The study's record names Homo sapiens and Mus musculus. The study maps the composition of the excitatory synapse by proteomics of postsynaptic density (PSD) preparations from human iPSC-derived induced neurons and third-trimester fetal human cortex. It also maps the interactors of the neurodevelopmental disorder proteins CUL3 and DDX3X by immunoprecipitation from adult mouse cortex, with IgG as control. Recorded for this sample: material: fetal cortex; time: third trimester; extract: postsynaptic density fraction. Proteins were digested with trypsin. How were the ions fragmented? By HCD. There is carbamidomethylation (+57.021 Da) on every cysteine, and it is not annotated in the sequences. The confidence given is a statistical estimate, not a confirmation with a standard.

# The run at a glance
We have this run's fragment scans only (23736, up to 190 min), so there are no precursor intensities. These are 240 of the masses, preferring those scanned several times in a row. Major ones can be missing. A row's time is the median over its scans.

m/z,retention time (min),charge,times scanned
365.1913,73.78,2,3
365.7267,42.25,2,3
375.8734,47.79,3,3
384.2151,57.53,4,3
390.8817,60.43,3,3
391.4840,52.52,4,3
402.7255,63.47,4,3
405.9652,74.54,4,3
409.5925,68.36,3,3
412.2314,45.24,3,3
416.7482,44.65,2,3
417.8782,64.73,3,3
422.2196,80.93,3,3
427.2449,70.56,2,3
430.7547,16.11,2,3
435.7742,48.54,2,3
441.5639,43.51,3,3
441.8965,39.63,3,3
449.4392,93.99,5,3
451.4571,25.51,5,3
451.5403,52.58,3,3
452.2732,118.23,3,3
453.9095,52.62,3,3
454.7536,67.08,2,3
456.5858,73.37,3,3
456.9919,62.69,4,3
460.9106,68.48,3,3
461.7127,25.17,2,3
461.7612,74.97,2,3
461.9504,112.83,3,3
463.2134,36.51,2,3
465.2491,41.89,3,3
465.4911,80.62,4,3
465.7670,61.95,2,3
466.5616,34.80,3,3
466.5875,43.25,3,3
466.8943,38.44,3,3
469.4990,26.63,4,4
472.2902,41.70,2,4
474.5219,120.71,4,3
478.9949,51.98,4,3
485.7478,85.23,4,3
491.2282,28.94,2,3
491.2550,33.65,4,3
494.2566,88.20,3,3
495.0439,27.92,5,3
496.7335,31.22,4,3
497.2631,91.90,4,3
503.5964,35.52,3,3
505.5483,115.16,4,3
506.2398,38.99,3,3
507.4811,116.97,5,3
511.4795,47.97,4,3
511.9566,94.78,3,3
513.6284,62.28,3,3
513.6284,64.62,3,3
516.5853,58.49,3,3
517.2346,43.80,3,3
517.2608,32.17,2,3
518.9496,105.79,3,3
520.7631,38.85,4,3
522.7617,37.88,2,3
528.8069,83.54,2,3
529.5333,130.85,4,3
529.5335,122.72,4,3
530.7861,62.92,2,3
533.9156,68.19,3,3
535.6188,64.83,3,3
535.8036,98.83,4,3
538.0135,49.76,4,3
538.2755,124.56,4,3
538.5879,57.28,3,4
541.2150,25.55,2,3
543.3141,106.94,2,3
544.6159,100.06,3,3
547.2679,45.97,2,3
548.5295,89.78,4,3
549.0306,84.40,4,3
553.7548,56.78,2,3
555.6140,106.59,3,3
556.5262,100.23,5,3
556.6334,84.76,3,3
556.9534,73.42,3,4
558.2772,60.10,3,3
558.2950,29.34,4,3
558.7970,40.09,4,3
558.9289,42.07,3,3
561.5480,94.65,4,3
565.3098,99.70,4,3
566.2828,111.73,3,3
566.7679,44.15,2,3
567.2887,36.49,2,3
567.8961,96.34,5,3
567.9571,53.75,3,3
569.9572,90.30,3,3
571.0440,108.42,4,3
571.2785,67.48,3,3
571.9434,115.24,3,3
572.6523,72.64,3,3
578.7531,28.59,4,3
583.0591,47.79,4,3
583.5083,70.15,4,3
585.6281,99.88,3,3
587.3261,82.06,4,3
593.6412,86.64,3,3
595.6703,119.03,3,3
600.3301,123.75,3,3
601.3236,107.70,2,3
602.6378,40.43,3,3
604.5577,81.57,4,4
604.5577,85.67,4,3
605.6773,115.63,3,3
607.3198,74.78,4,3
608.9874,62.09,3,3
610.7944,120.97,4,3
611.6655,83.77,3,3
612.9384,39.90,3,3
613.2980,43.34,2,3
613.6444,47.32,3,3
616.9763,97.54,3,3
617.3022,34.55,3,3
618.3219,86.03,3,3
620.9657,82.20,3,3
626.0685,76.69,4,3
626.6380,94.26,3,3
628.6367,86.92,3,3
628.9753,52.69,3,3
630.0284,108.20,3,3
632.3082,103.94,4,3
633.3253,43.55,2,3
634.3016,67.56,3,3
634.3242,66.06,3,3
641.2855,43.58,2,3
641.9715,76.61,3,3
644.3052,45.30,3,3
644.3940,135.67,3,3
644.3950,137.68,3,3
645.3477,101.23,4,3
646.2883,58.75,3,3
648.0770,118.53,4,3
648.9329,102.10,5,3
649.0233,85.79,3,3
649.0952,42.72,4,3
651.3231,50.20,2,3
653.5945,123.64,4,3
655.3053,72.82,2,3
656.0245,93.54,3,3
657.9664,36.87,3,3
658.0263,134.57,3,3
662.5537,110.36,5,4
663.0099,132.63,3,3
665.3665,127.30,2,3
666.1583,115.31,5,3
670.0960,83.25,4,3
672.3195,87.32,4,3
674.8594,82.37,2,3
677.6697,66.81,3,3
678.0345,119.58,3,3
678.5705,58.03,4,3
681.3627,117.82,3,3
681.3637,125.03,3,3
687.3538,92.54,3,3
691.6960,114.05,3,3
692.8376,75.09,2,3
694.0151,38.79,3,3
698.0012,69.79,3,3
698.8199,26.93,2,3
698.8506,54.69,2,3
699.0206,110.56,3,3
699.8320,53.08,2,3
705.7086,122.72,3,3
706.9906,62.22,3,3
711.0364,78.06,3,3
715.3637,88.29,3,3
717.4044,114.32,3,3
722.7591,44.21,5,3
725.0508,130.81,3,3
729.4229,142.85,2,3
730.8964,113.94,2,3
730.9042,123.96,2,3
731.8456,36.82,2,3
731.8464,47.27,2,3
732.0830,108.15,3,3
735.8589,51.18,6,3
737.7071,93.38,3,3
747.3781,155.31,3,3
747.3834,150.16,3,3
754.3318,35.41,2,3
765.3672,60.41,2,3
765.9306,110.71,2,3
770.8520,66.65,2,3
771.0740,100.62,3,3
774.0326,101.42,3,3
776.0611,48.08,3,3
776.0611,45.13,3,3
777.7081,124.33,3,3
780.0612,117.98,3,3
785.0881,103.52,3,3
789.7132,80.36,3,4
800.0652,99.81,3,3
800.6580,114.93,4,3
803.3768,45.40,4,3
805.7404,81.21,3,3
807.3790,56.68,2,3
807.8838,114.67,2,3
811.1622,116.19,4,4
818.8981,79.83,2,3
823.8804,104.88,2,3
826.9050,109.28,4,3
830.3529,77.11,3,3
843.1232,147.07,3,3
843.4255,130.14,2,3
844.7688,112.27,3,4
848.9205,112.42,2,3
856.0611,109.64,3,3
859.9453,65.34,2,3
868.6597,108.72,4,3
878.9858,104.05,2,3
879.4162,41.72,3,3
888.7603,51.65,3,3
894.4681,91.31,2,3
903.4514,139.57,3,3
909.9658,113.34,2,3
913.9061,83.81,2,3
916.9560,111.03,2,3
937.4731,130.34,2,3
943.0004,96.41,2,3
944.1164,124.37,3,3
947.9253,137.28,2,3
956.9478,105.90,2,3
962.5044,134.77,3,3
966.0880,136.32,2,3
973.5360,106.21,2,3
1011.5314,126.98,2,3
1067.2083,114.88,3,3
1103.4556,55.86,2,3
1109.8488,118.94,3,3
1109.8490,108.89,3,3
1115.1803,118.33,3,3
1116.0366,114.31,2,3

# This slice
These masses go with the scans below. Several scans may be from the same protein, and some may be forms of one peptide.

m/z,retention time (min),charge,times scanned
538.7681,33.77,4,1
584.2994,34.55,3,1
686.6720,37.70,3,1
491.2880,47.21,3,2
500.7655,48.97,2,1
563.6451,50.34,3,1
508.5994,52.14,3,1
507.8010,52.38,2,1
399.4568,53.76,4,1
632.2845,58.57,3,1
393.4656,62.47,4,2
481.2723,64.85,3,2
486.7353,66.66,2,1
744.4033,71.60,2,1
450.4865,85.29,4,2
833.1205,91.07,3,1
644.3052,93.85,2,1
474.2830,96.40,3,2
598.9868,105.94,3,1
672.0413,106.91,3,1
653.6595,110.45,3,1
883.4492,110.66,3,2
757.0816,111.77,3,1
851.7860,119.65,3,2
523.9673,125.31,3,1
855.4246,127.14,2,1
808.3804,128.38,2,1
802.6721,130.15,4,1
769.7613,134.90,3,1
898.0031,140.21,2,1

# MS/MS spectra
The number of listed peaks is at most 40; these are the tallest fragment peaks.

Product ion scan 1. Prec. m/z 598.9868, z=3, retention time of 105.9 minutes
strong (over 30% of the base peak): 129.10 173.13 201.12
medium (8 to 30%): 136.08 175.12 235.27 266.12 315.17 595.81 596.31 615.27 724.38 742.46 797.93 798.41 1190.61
Candidates:
* SLFGSIGEIESCKLVR (confidence 90%)
Source protein: ELAV-like protein 2 (ELAVL2, Q12926) (or a close relative)
Fragment matches: 175.12 is y1 | 1190.61 is y10 | 595.81 is y10²⁺ | 724.38 is y13²⁺ | 797.93 is y14²⁺ | 201.12 is b2 | 173.13 is a2 | 315.17 is int GSIG | 596.31 is y10²⁺ 13C

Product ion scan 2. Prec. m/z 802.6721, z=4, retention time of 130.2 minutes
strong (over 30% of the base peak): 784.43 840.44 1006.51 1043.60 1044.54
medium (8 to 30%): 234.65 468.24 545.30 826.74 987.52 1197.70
Candidates:
* LAHPVSLCGALDYLEPDLAEKNPPLFAQK via the M+1 peak (confidence 60%)
Source protein: Transforming acidic coiled-coil-containing protein 2 (TACC2, O95359), if the peptide is right
Fragment matches: 784.43 is y14²⁺ | 1044.54 is y18²⁺ | 468.24 is b9²⁺ | 1006.51 is b10 | 840.44 is y15-NH3²⁺

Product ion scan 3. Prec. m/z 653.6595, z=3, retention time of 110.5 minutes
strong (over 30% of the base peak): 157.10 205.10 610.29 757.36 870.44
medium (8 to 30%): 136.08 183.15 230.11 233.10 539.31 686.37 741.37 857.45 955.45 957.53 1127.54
Candidates:
* TMTQKELEQLFSQYGR (confidence 90%)
Source protein: ELAV-like protein 2 (ELAVL2, Q12926) (or a close relative)
Fragment matches: 610.29 is y5 | 757.36 is y6 | 870.44 is y7 | 1127.54 is y9 | 233.10 is b2 | 205.10 is a2 | 230.11 is int TQ | 136.08 is imm Y

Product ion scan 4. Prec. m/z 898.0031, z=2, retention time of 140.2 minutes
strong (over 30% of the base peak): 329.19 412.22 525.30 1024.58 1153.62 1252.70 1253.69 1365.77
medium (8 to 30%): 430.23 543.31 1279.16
Candidates:
* SGTLALVEPLVASLDPGR (confidence 90%)
Source protein: NAD(+) hydrolase SARM1 (SARM1, Q6SZW1)
Fragment matches: 329.19 is y3 | 1024.58 is y10 | 1153.62 is y11 | 1365.77 is y13 | 430.23 is b5 | 543.31 is b6 | 412.22 is b5-H2O | 525.30 is b6-H2O

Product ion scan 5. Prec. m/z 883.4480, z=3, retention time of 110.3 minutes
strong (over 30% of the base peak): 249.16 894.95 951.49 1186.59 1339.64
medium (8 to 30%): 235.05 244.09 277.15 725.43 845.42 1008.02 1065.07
Candidates:
* YINENLIVNTDELGRDCLINAAK (confidence 90%)
Source protein: T-complex protein 1 subunit alpha (TCP1, P17987)
Fragment matches: 845.42 is y15²⁺ | 894.95 is y16²⁺ | 951.49 is y17²⁺ | 1008.02 is y18²⁺ | 1065.07 is y19²⁺ | 1186.59 is y21²⁺ | 277.15 is b2 | 249.16 is a2 | 244.09 is int NE

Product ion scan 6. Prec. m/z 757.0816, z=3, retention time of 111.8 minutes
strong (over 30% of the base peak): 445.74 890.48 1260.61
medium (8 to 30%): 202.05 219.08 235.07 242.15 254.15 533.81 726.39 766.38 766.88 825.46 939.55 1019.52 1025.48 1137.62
Candidates:
* LRAQQEVLQALEPQVDYLR (confidence 90%)
Source protein: Microtubule-actin cross-linking factor 1, isoforms 1/2/3/4/5 (MACF1, Q9UPN3)
Fragment matches: 890.48 is y7 | 445.74 is y7²⁺ | 1019.52 is y8 | 726.39 is b6 | 825.46 is b7 | 533.81 is b9²⁺ | 1137.62 is b10 | 242.15 is int LQ

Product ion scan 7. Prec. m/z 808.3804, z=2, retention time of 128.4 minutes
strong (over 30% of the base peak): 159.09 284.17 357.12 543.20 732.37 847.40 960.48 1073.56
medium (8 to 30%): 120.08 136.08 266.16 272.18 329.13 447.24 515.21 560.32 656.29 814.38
Candidates: no peptide assigned

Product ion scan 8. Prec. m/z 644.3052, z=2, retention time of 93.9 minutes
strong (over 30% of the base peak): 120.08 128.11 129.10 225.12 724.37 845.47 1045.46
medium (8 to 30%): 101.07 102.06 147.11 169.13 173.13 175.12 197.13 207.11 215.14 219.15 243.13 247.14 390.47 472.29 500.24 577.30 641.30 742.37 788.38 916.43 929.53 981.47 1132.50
Candidates:
* LEEQKCHSEK (confidence 90%)
Source protein: Tripartite motif-containing protein 59 (Trim59, Q922Y2, Mus musculus)
Fragment matches: 147.11 is y1 | 788.38 is y6 | 916.43 is y7 | 1045.46 is y8 | 243.13 is b2 | 500.24 is b4 | 129.10 is y1-H2O | 225.12 is b2-H2O | 215.14 is a2 | 101.07 is imm Q | 102.06 is imm E

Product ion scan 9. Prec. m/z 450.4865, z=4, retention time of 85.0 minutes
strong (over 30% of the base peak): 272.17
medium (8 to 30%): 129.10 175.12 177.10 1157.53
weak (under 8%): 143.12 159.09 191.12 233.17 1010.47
Candidates:
* KRASGPGDPAPAGHLDPR (confidence 60%)
Source protein: Zinc finger protein 516 (ZNF516, Q92618), if the peptide is right
Fragment matches: 175.12 is y1 | 272.17 is y2

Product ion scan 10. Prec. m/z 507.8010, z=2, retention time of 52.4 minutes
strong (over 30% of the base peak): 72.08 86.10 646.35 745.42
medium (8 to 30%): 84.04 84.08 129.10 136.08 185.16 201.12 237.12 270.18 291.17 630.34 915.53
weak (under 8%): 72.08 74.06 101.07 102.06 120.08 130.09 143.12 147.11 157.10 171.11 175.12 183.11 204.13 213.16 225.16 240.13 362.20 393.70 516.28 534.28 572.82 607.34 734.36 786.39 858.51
Candidates:
* VGIVGNLASGK (confidence 99%)
Source protein: Arf-GAP with GTPase, ANK repeat and PH domain-containing protein 1 (AGAP1, Q9UPQ3)
Fragment matches: 147.11 is y1 | 204.13 is y2 | 291.17 is y3 | 362.20 is y4 | 646.35 is y7 | 745.42 is y8 | 858.51 is y9 | 915.53 is y10 | 157.10 is b2 | 270.18 is b3 | 130.09 is y1-NH3 | 129.10 is a2 | 143.12 is int GI-CO | 171.11 is int GI | 185.16 is int IV-CO | 213.16 is int IV | 72.08 is imm V | 84.08 is imm K-NH3 | 86.10 is imm L/I

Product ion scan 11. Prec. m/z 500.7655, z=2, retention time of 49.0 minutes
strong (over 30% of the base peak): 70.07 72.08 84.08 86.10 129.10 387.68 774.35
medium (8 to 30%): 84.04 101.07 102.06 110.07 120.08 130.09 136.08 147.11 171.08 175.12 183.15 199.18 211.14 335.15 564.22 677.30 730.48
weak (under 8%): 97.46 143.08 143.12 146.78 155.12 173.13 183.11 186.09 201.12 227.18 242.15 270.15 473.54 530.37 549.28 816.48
Candidates:
* LLPLNDCR (confidence 99%)
Source protein: Cofilin-2 (CFL2, Q9Y281)
Fragment matches: 175.12 is y1 | 335.15 is y2 | 564.22 is y4 | 677.30 is y5 | 774.35 is y6 | 387.68 is y6²⁺ | 227.18 is b2 | 199.18 is a2 | 183.15 is int LP-CO | 211.14 is int LP | 70.07 is imm P | 86.10 is imm L/I

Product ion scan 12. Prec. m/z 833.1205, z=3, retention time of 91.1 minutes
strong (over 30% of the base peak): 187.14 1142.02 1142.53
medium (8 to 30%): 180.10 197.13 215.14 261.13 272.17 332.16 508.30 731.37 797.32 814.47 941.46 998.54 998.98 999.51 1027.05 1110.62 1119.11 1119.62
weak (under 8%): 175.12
Candidates:
* LM[Oxidation]ALGPIRLEQDQTTAQLQVQK (confidence 90%)
Source protein: Microtubule-actin cross-linking factor 1, isoforms 1/2/3/4/5 (MACF1, Q9UPN3)
Fragment matches: 814.47 is y7 | 1027.05 is y18²⁺ | 1119.11 is y20²⁺ | 261.13 is b2 | 332.16 is b3 | 1110.62 is b10 | 998.54 is b18²⁺ | 197.13 is b2-CH4SO | 1119.62 is y20²⁺ 13C

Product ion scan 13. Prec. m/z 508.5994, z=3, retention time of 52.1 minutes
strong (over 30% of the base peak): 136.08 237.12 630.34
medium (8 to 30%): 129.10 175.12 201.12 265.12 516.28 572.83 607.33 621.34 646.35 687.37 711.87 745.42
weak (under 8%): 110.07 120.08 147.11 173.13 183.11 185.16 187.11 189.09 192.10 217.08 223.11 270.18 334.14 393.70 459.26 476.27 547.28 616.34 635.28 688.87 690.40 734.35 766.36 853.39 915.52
Candidates:
* TYDKDNIPSVIMK (confidence 80%)
Source protein: Dynein axonemal heavy chain 3 (Dnah3, Q8BW94, Mus musculus), if the peptide is right
Fragment matches: 147.11 is y1 | 572.83 is y10²⁺ | 630.34 is y11²⁺ | 711.87 is y12²⁺ | 265.12 is b2 | 129.10 is y1-H2O | 621.34 is y11-H2O²⁺ | 237.12 is a2 | 187.11 is int SV | 136.08 is imm Y
Probable co-eluting peptide: VGIVGNLASGK, charge 2, m/z 507.80; its peaks: 270.18 is b3 | 646.35 is y7 | 745.42 is y8 | 915.52 is y10

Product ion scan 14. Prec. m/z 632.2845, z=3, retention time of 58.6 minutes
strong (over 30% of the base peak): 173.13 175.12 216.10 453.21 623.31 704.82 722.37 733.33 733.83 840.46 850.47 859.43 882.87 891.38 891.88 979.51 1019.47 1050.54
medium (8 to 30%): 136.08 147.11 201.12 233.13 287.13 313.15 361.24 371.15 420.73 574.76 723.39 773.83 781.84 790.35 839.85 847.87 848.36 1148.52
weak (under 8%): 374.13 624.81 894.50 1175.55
Candidates:
* ISDNGPYECHVGIYDR (confidence 99%)
Source protein: Immunoglobulin superfamily member 21 (IGSF21, Q96ID5)
Fragment matches: 175.12 is y1 | 453.21 is y3 | 623.31 is y5 | 722.37 is y6 | 859.43 is y7 | 1019.47 is y8 | 1148.52 is y9 | 574.76 is y9²⁺ | 704.82 is y11²⁺ | 733.33 is y12²⁺ | 790.35 is y13²⁺ | 847.87 is y14²⁺ | 891.38 is y15²⁺ | 201.12 is b2 | 781.84 is y13-NH3²⁺ | 882.87 is y15-NH3²⁺ | 173.13 is a2 | 374.13 is int SDNG | 136.08 is imm Y | 733.83 is y12²⁺ 13C | 848.36 is y14²⁺ 13C | 891.88 is y15²⁺ 13C

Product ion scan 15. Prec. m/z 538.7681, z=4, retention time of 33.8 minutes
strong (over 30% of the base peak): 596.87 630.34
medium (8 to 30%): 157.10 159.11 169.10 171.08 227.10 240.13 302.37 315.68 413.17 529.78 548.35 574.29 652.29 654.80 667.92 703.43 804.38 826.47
Candidates:
* GVDTEDAHKSNATPVPEVASK (confidence 60%)
Source protein: Neurabin-1 (PPP1R9A, Q9ULJ8), if the peptide is right
Fragment matches: 630.34 is y6 | 315.68 is y6²⁺ | 826.47 is y8 | 157.10 is b2 | 413.17 is b8²⁺ | 654.80 is b13-H2O²⁺ | 227.10 is int PE

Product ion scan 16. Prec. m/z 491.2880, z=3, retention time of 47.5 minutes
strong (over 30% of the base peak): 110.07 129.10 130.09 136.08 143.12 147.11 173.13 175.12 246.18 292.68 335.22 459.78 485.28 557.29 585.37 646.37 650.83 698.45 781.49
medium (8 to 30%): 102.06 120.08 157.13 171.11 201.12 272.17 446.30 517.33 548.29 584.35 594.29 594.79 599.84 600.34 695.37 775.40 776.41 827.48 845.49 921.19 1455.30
Candidates:
* ALRKDIEEASLVK (confidence 99%)
Source protein: Neurofilament medium polypeptide (NEFM, P07197)
Fragment matches: 147.11 is y1 | 246.18 is y2 | 446.30 is y4 | 517.33 is y5 | 646.37 is y6 | 584.35 is b5 | 292.68 is b5²⁺ | 557.29 is b10²⁺ | 129.10 is y1-H2O | 130.09 is y1-NH3 | 548.29 is b10-H2O²⁺ | 157.13 is a2 | 485.28 is precursor-H2O³⁺ | 102.06 is imm E

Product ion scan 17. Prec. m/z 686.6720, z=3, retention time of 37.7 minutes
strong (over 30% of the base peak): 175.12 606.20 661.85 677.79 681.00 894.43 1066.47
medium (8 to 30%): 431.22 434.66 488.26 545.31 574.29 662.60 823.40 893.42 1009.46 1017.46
Candidates:
* QKQASHAQLGDAYDQEIR (confidence 90%)
Source protein: Neurofilament medium polypeptide (NEFM, P07197)
Fragment matches: 175.12 is y1 | 545.31 is y4 | 823.40 is y6 | 894.43 is y7 | 1009.46 is y8 | 1066.47 is y9 | 431.22 is b8-H2O²⁺ | 488.26 is b9-NH3²⁺ | 574.29 is b11-NH3²⁺ | 681.00 is precursor-NH3³⁺

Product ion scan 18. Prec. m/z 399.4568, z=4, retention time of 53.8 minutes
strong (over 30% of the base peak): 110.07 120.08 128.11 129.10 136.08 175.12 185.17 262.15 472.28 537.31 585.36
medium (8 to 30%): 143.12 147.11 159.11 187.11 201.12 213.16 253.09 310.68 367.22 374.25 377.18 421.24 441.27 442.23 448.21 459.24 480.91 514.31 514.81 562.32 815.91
Candidates:
* SLTAVFMWPGKDSR (confidence 90%)
Source protein: Equilibrative nucleoside transporter 1 (SLC29A1, Q99808)
Fragment matches: 175.12 is y1 | 262.15 is y2 | 377.18 is y3 | 201.12 is b2 | 472.28 is b5 | 120.08 is imm F

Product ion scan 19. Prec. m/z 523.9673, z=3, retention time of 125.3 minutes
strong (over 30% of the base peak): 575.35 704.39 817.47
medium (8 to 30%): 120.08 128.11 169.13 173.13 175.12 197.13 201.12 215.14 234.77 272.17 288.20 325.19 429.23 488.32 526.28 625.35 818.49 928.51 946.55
Candidates:
* VTLDPVQLESSLLR (confidence 99%)
Source protein: Microtubule-actin cross-linking factor 1, isoforms 1/2/3/4/5 (MACF1, Q9UPN3)
Fragment matches: 175.12 is y1 | 288.20 is y2 | 488.32 is y4 | 575.35 is y5 | 704.39 is y6 | 817.47 is y7 | 201.12 is b2 | 429.23 is b4 | 526.28 is b5 | 625.35 is b6 | 928.51 is y8-NH3 | 173.13 is a2 | 169.13 is int PV-CO | 197.13 is int PV | 215.14 is int TL | 325.19 is int PVQ

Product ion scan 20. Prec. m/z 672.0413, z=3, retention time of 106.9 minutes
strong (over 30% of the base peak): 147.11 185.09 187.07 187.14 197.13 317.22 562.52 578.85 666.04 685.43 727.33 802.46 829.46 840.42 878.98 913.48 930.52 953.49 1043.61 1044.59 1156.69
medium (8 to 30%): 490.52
Candidates:
* QTTGEEVLLIQEKLDGIK (confidence 90%)
Source protein: Microtubule-actin cross-linking factor 1, isoforms 1/2/3/4/5 (MACF1, Q9UPN3)
Fragment matches: 147.11 is y1 | 317.22 is y3 | 802.46 is y7 | 930.52 is y8 | 1043.61 is y9 | 1156.69 is y10 | 578.85 is y10²⁺ | 727.33 is b7-H2O | 953.49 is b9-H2O | 666.04 is precursor-H2O³⁺ | 187.07 is int GE

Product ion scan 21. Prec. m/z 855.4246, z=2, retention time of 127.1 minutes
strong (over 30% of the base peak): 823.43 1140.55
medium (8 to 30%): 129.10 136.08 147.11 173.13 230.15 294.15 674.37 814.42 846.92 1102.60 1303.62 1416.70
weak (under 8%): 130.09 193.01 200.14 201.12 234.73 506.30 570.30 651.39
Candidates:
* [Formyl]-CFVSYIRSVYLM[Oxidation]K (confidence 15%)
* CFVSYIRS[Formyl]VYLM[Oxidation]K (confidence 10%)
* CFVS[Formyl]YIRSVYLM[Oxidation]K (confidence 10%)
The doubt is over which residue is modified.
Source protein: Probable ATP-dependent RNA helicase DDX10 (Ddx10, Q80Y44, Mus musculus), if the peptide is right
Fragment matches, assuming the first: 147.11 is y1 | 294.15 is y2 | 570.30 is y4 | 1140.55 is b9 | 1303.62 is b10 | 1416.70 is b11 | 129.10 is y1-H2O | 130.09 is y1-NH3 | 230.15 is y2-CH4SO | 506.30 is y4-CH4SO | 823.43 is precursor-CH4SO²⁺ | 136.08 is imm Y

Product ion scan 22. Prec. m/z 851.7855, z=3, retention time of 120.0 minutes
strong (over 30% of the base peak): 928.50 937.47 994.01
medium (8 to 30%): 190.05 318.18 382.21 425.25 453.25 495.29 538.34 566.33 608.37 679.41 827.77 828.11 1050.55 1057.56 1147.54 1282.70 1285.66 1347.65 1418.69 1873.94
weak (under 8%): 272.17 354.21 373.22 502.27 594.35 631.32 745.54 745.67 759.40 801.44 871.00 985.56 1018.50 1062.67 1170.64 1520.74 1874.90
Candidates:
* APGGGLILPGSLTASLECVKEETPR via the M+1 peak (confidence 99%)
Source protein: APC membrane recruitment protein 2 (AMER2, Q8N7J2)
Fragment matches: 272.17 is y2 | 373.22 is y3 | 502.27 is y4 | 759.40 is y6 | 1018.50 is y8 | 1147.54 is y9 | 1347.65 is y11 | 1418.69 is y12 | 1873.94 is y17 | 937.47 is y17²⁺ | 994.01 is y18²⁺ | 1050.55 is y19²⁺ | 827.77 is y24³⁺ | 453.25 is b6 | 566.33 is b7 | 679.41 is b8 | 425.25 is a6 | 538.34 is a7 | 382.21 is int PGGGL | 495.29 is int PGGGLI | 828.11 is y24³⁺ 13C

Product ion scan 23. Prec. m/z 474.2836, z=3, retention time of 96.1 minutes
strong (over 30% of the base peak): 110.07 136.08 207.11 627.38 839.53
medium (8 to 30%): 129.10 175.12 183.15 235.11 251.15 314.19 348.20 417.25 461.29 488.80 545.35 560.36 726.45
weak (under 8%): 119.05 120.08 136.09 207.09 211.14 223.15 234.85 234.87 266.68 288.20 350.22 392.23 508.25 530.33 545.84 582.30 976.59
Candidates:
* YAPLHLVPLIER (confidence 99%)
Source protein: Cytoplasmic FMR1-interacting protein 2 (CYFIP2, Q96F07) (or a close relative)
Fragment matches: 175.12 is y1 | 417.25 is y3 | 530.33 is y4 | 627.38 is y5 | 314.19 is y5²⁺ | 726.45 is y6 | 839.53 is y7 | 976.59 is y8 | 488.80 is y8²⁺ | 545.35 is y9²⁺ | 235.11 is b2 | 582.30 is b5 | 348.20 is b6²⁺ | 207.11 is a2 | 183.15 is int PL-CO | 211.14 is int PL | 223.15 is int LH-CO | 251.15 is int LH | 350.22 is int HLV | 461.29 is int PLHL | 560.36 is int PLHLV | 110.07 is imm H | 136.08 is imm Y

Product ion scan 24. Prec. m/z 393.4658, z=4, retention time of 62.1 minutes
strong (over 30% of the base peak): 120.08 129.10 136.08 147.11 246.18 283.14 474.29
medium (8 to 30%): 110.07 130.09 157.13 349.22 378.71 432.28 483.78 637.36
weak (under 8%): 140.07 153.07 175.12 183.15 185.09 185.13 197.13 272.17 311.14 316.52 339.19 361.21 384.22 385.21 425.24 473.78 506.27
Candidates: not identified

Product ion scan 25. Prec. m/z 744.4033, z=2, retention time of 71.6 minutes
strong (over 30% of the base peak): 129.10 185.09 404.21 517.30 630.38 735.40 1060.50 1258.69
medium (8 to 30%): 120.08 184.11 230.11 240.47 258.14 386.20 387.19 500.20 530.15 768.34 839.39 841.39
Against scan 20, the neutral mass is about 526.31 Da lighter. Shifted by that mass: that scan's y8 to 404.21 (y3 here), y9 to 517.30 (y4 here), y10 to 630.38 (y5 here).
Candidates:
* QTTGEEVLLIQEK (confidence 90%)
Source protein: Microtubule-actin cross-linking factor 1, isoforms 1/2/3/4/5 (MACF1, Q9UPN3)
Fragment matches: 404.21 is y3 | 517.30 is y4 | 630.38 is y5 | 1258.69 is y11 | 230.11 is b2 | 129.10 is y1-H2O | 258.14 is y2-H2O | 386.20 is y3-H2O | 387.19 is y3-NH3 | 500.20 is b5-NH3 | 841.39 is b8-NH3 | 735.40 is precursor-H2O²⁺

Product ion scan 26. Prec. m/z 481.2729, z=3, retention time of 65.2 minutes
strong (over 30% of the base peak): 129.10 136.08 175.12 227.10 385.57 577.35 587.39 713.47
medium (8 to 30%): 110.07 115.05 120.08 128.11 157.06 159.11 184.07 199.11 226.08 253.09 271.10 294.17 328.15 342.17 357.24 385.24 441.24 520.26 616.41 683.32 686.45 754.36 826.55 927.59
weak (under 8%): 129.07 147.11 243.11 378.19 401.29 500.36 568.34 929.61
Candidates:
* GGSSPETLPSLLKR (confidence 99%)
Source protein: Microtubule-actin cross-linking factor 1, isoforms 1/2/3/4/5 (MACF1, Q9UPN3)
Fragment matches: 175.12 is y1 | 616.41 is y5 | 713.47 is y6 | 357.24 is y6²⁺ | 826.55 is y7 | 927.59 is y8 | 577.35 is y10²⁺ | 115.05 is b2 | 568.34 is y10-H2O²⁺ | 184.07 is b3-H2O | 271.10 is b4-H2O | 328.15 is int PET

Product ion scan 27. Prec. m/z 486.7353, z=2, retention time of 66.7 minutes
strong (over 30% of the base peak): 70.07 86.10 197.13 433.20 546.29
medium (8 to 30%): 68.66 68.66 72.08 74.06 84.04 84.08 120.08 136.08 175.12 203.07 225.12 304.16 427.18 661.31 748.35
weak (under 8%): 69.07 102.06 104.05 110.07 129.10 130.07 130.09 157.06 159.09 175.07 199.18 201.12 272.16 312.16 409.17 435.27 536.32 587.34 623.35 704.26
Candidates:
* [Gln->pyro-Glu]-QLSDIEER (confidence 99%)
Source protein: Neurofilament medium polypeptide (NEFM, P07197)
Fragment matches: 175.12 is y1 | 304.16 is y2 | 433.20 is y3 | 546.29 is y4 | 661.31 is y5 | 748.35 is y6 | 225.12 is b2 | 312.16 is b3 | 427.18 is b4 | 409.17 is b4-H2O | 84.04 is a1 | 197.13 is a2 | 175.07 is int SD-CO | 201.12 is int LS | 203.07 is int SD | 86.10 is imm L/I | 102.06 is imm E
Probable co-eluting peptide: SGSHGYDMSTFIR, charge 3, m/z 486.55; its peaks: 435.27 is y3 | 536.32 is y4 | 623.35 is y5 | 704.26 is b7

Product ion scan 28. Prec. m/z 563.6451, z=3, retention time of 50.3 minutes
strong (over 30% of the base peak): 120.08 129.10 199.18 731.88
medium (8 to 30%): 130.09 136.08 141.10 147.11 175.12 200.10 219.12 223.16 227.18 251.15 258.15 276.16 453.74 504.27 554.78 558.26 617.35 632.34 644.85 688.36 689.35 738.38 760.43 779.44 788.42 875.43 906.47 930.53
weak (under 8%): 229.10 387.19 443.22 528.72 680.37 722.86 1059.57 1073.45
Candidates:
* LLSSGTAEGLKVQTER (confidence 99%)
Source protein: IgLON family member 5 (IGLON5, A6NGN9)
Fragment matches: 175.12 is y1 | 632.34 is y5 | 760.43 is y6 | 930.53 is y8 | 1059.57 is y9 | 644.85 is y12²⁺ | 688.36 is y13²⁺ | 731.88 is y14²⁺ | 788.42 is y15²⁺ | 227.18 is b2 | 199.18 is a2

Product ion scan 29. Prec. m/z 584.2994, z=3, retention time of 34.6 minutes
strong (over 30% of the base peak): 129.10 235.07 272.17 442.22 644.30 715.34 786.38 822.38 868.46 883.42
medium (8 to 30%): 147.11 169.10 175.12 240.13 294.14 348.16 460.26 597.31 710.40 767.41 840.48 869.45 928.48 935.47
Candidates:
* RGPGATGIGTPAAGPGEER (confidence 99%)
Source protein: Alpha-2A adrenergic receptor (ADRA2A, P08913)
Fragment matches: 175.12 is y1 | 294.14 is y5²⁺ | 644.30 is y6 | 715.34 is y7 | 786.38 is y8 | 883.42 is y9 | 442.22 is y9²⁺ | 597.31 is b7 | 710.40 is b8 | 767.41 is b9 | 868.46 is b10 | 169.10 is int PA | 240.13 is int PAA

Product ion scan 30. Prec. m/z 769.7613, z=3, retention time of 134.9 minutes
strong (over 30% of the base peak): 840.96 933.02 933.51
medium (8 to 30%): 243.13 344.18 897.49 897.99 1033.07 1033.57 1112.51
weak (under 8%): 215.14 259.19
Candidates:
* LETVALPLQGLEDLAADRINR (confidence 90%)
Source protein: Microtubule-actin cross-linking factor 1, isoforms 1/2/3/4/5 (MACF1, Q9UPN3)
Fragment matches: 840.96 is y15²⁺ | 897.49 is y16²⁺ | 933.02 is y17²⁺ | 1033.07 is y19²⁺ | 243.13 is b2 | 344.18 is b3 | 215.14 is a2 | 897.99 is y16²⁺ 13C | 933.51 is y17²⁺ 13C | 1033.57 is y19²⁺ 13C

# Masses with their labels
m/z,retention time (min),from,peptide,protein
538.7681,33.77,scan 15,GVDTEDAHKSNATPVPEVASK (uncertain),"PPP1R9A, if the peptide is right"
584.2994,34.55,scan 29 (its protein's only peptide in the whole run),RGPGATGIGTPAAGPGEER,ADRA2A (rests on one peptide)
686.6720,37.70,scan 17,QKQASHAQLGDAYDQEIR,NEFM
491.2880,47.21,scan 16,ALRKDIEEASLVK,NEFM
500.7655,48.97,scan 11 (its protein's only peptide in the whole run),LLPLNDCR,CFL2 (rests on one peptide)
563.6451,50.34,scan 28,LLSSGTAEGLKVQTER,IGLON5
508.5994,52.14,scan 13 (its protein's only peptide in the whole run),TYDKDNIPSVIMK (uncertain),"Dnah3, if the peptide is right (rests on one peptide)"
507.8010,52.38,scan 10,VGIVGNLASGK,AGAP1
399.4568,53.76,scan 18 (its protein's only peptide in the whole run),SLTAVFMWPGKDSR,SLC29A1 (rests on one peptide)
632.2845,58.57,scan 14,ISDNGPYECHVGIYDR,IGSF21
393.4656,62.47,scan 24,not assigned,-
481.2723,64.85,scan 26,GGSSPETLPSLLKR,MACF1
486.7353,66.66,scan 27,[Gln->pyro-Glu]-QLSDIEER,NEFM
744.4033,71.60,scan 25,QTTGEEVLLIQEK,MACF1
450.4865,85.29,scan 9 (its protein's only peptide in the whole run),KRASGPGDPAPAGHLDPR (uncertain),"ZNF516, if the peptide is right (rests on one peptide)"
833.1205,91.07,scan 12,LM[Oxidation]ALGPIRLEQDQTTAQLQVQK,MACF1
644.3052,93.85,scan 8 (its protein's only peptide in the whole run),LEEQKCHSEK,Trim59 (rests on one peptide)
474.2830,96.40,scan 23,YAPLHLVPLIER,CYFIP2 (or a close relative)
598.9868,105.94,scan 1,SLFGSIGEIESCKLVR,ELAVL2 (or a close relative)
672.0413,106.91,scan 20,QTTGEEVLLIQEKLDGIK,MACF1
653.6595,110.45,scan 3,TMTQKELEQLFSQYGR,ELAVL2 (or a close relative)
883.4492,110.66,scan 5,YINENLIVNTDELGRDCLINAAK,TCP1
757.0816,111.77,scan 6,LRAQQEVLQALEPQVDYLR,MACF1
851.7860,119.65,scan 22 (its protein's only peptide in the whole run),APGGGLILPGSLTASLECVKEETPR via the M+1 peak,AMER2 (rests on one peptide)
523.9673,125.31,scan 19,VTLDPVQLESSLLR,MACF1
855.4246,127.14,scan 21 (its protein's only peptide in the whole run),[Formyl]-CFVSYIRSVYLM[Oxidation]K (only a guess),"Ddx10, if the peptide is right (rests on one peptide)"
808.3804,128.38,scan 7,not assigned,-
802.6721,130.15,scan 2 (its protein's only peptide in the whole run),LAHPVSLCGALDYLEPDLAEKNPPLFAQK via the M+1 peak (uncertain),"TACC2, if the peptide is right (rests on one peptide)"
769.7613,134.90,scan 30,LETVALPLQGLEDLAADRINR,MACF1
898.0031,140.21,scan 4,SGTLALVEPLVASLDPGR,SARM1

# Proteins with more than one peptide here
- Scans 1 and 3: 2 peptides of ELAV-like protein 2 (ELAVL2, Q12926). These scans cover residues 57-72 and 135-150 of its 359 residues. Each could also come from a close relative.
- Scans 6, 12, 19, 20, 25, 26 and 30: 7 peptides of Microtubule-actin cross-linking factor 1, isoforms 1/2/3/4/5 (MACF1, Q9UPN3). These scans cover residues 3911-3924, 4772-4792, 4936-4949, 5057-5075, 5523-5540 and 5694-5715 of its 7388 residues.
- Scans 16, 17 and 27: 3 peptides of Neurofilament medium polypeptide (NEFM, P07197). These scans cover residues 138-155, 205-217 and 344-351 of its 916 residues.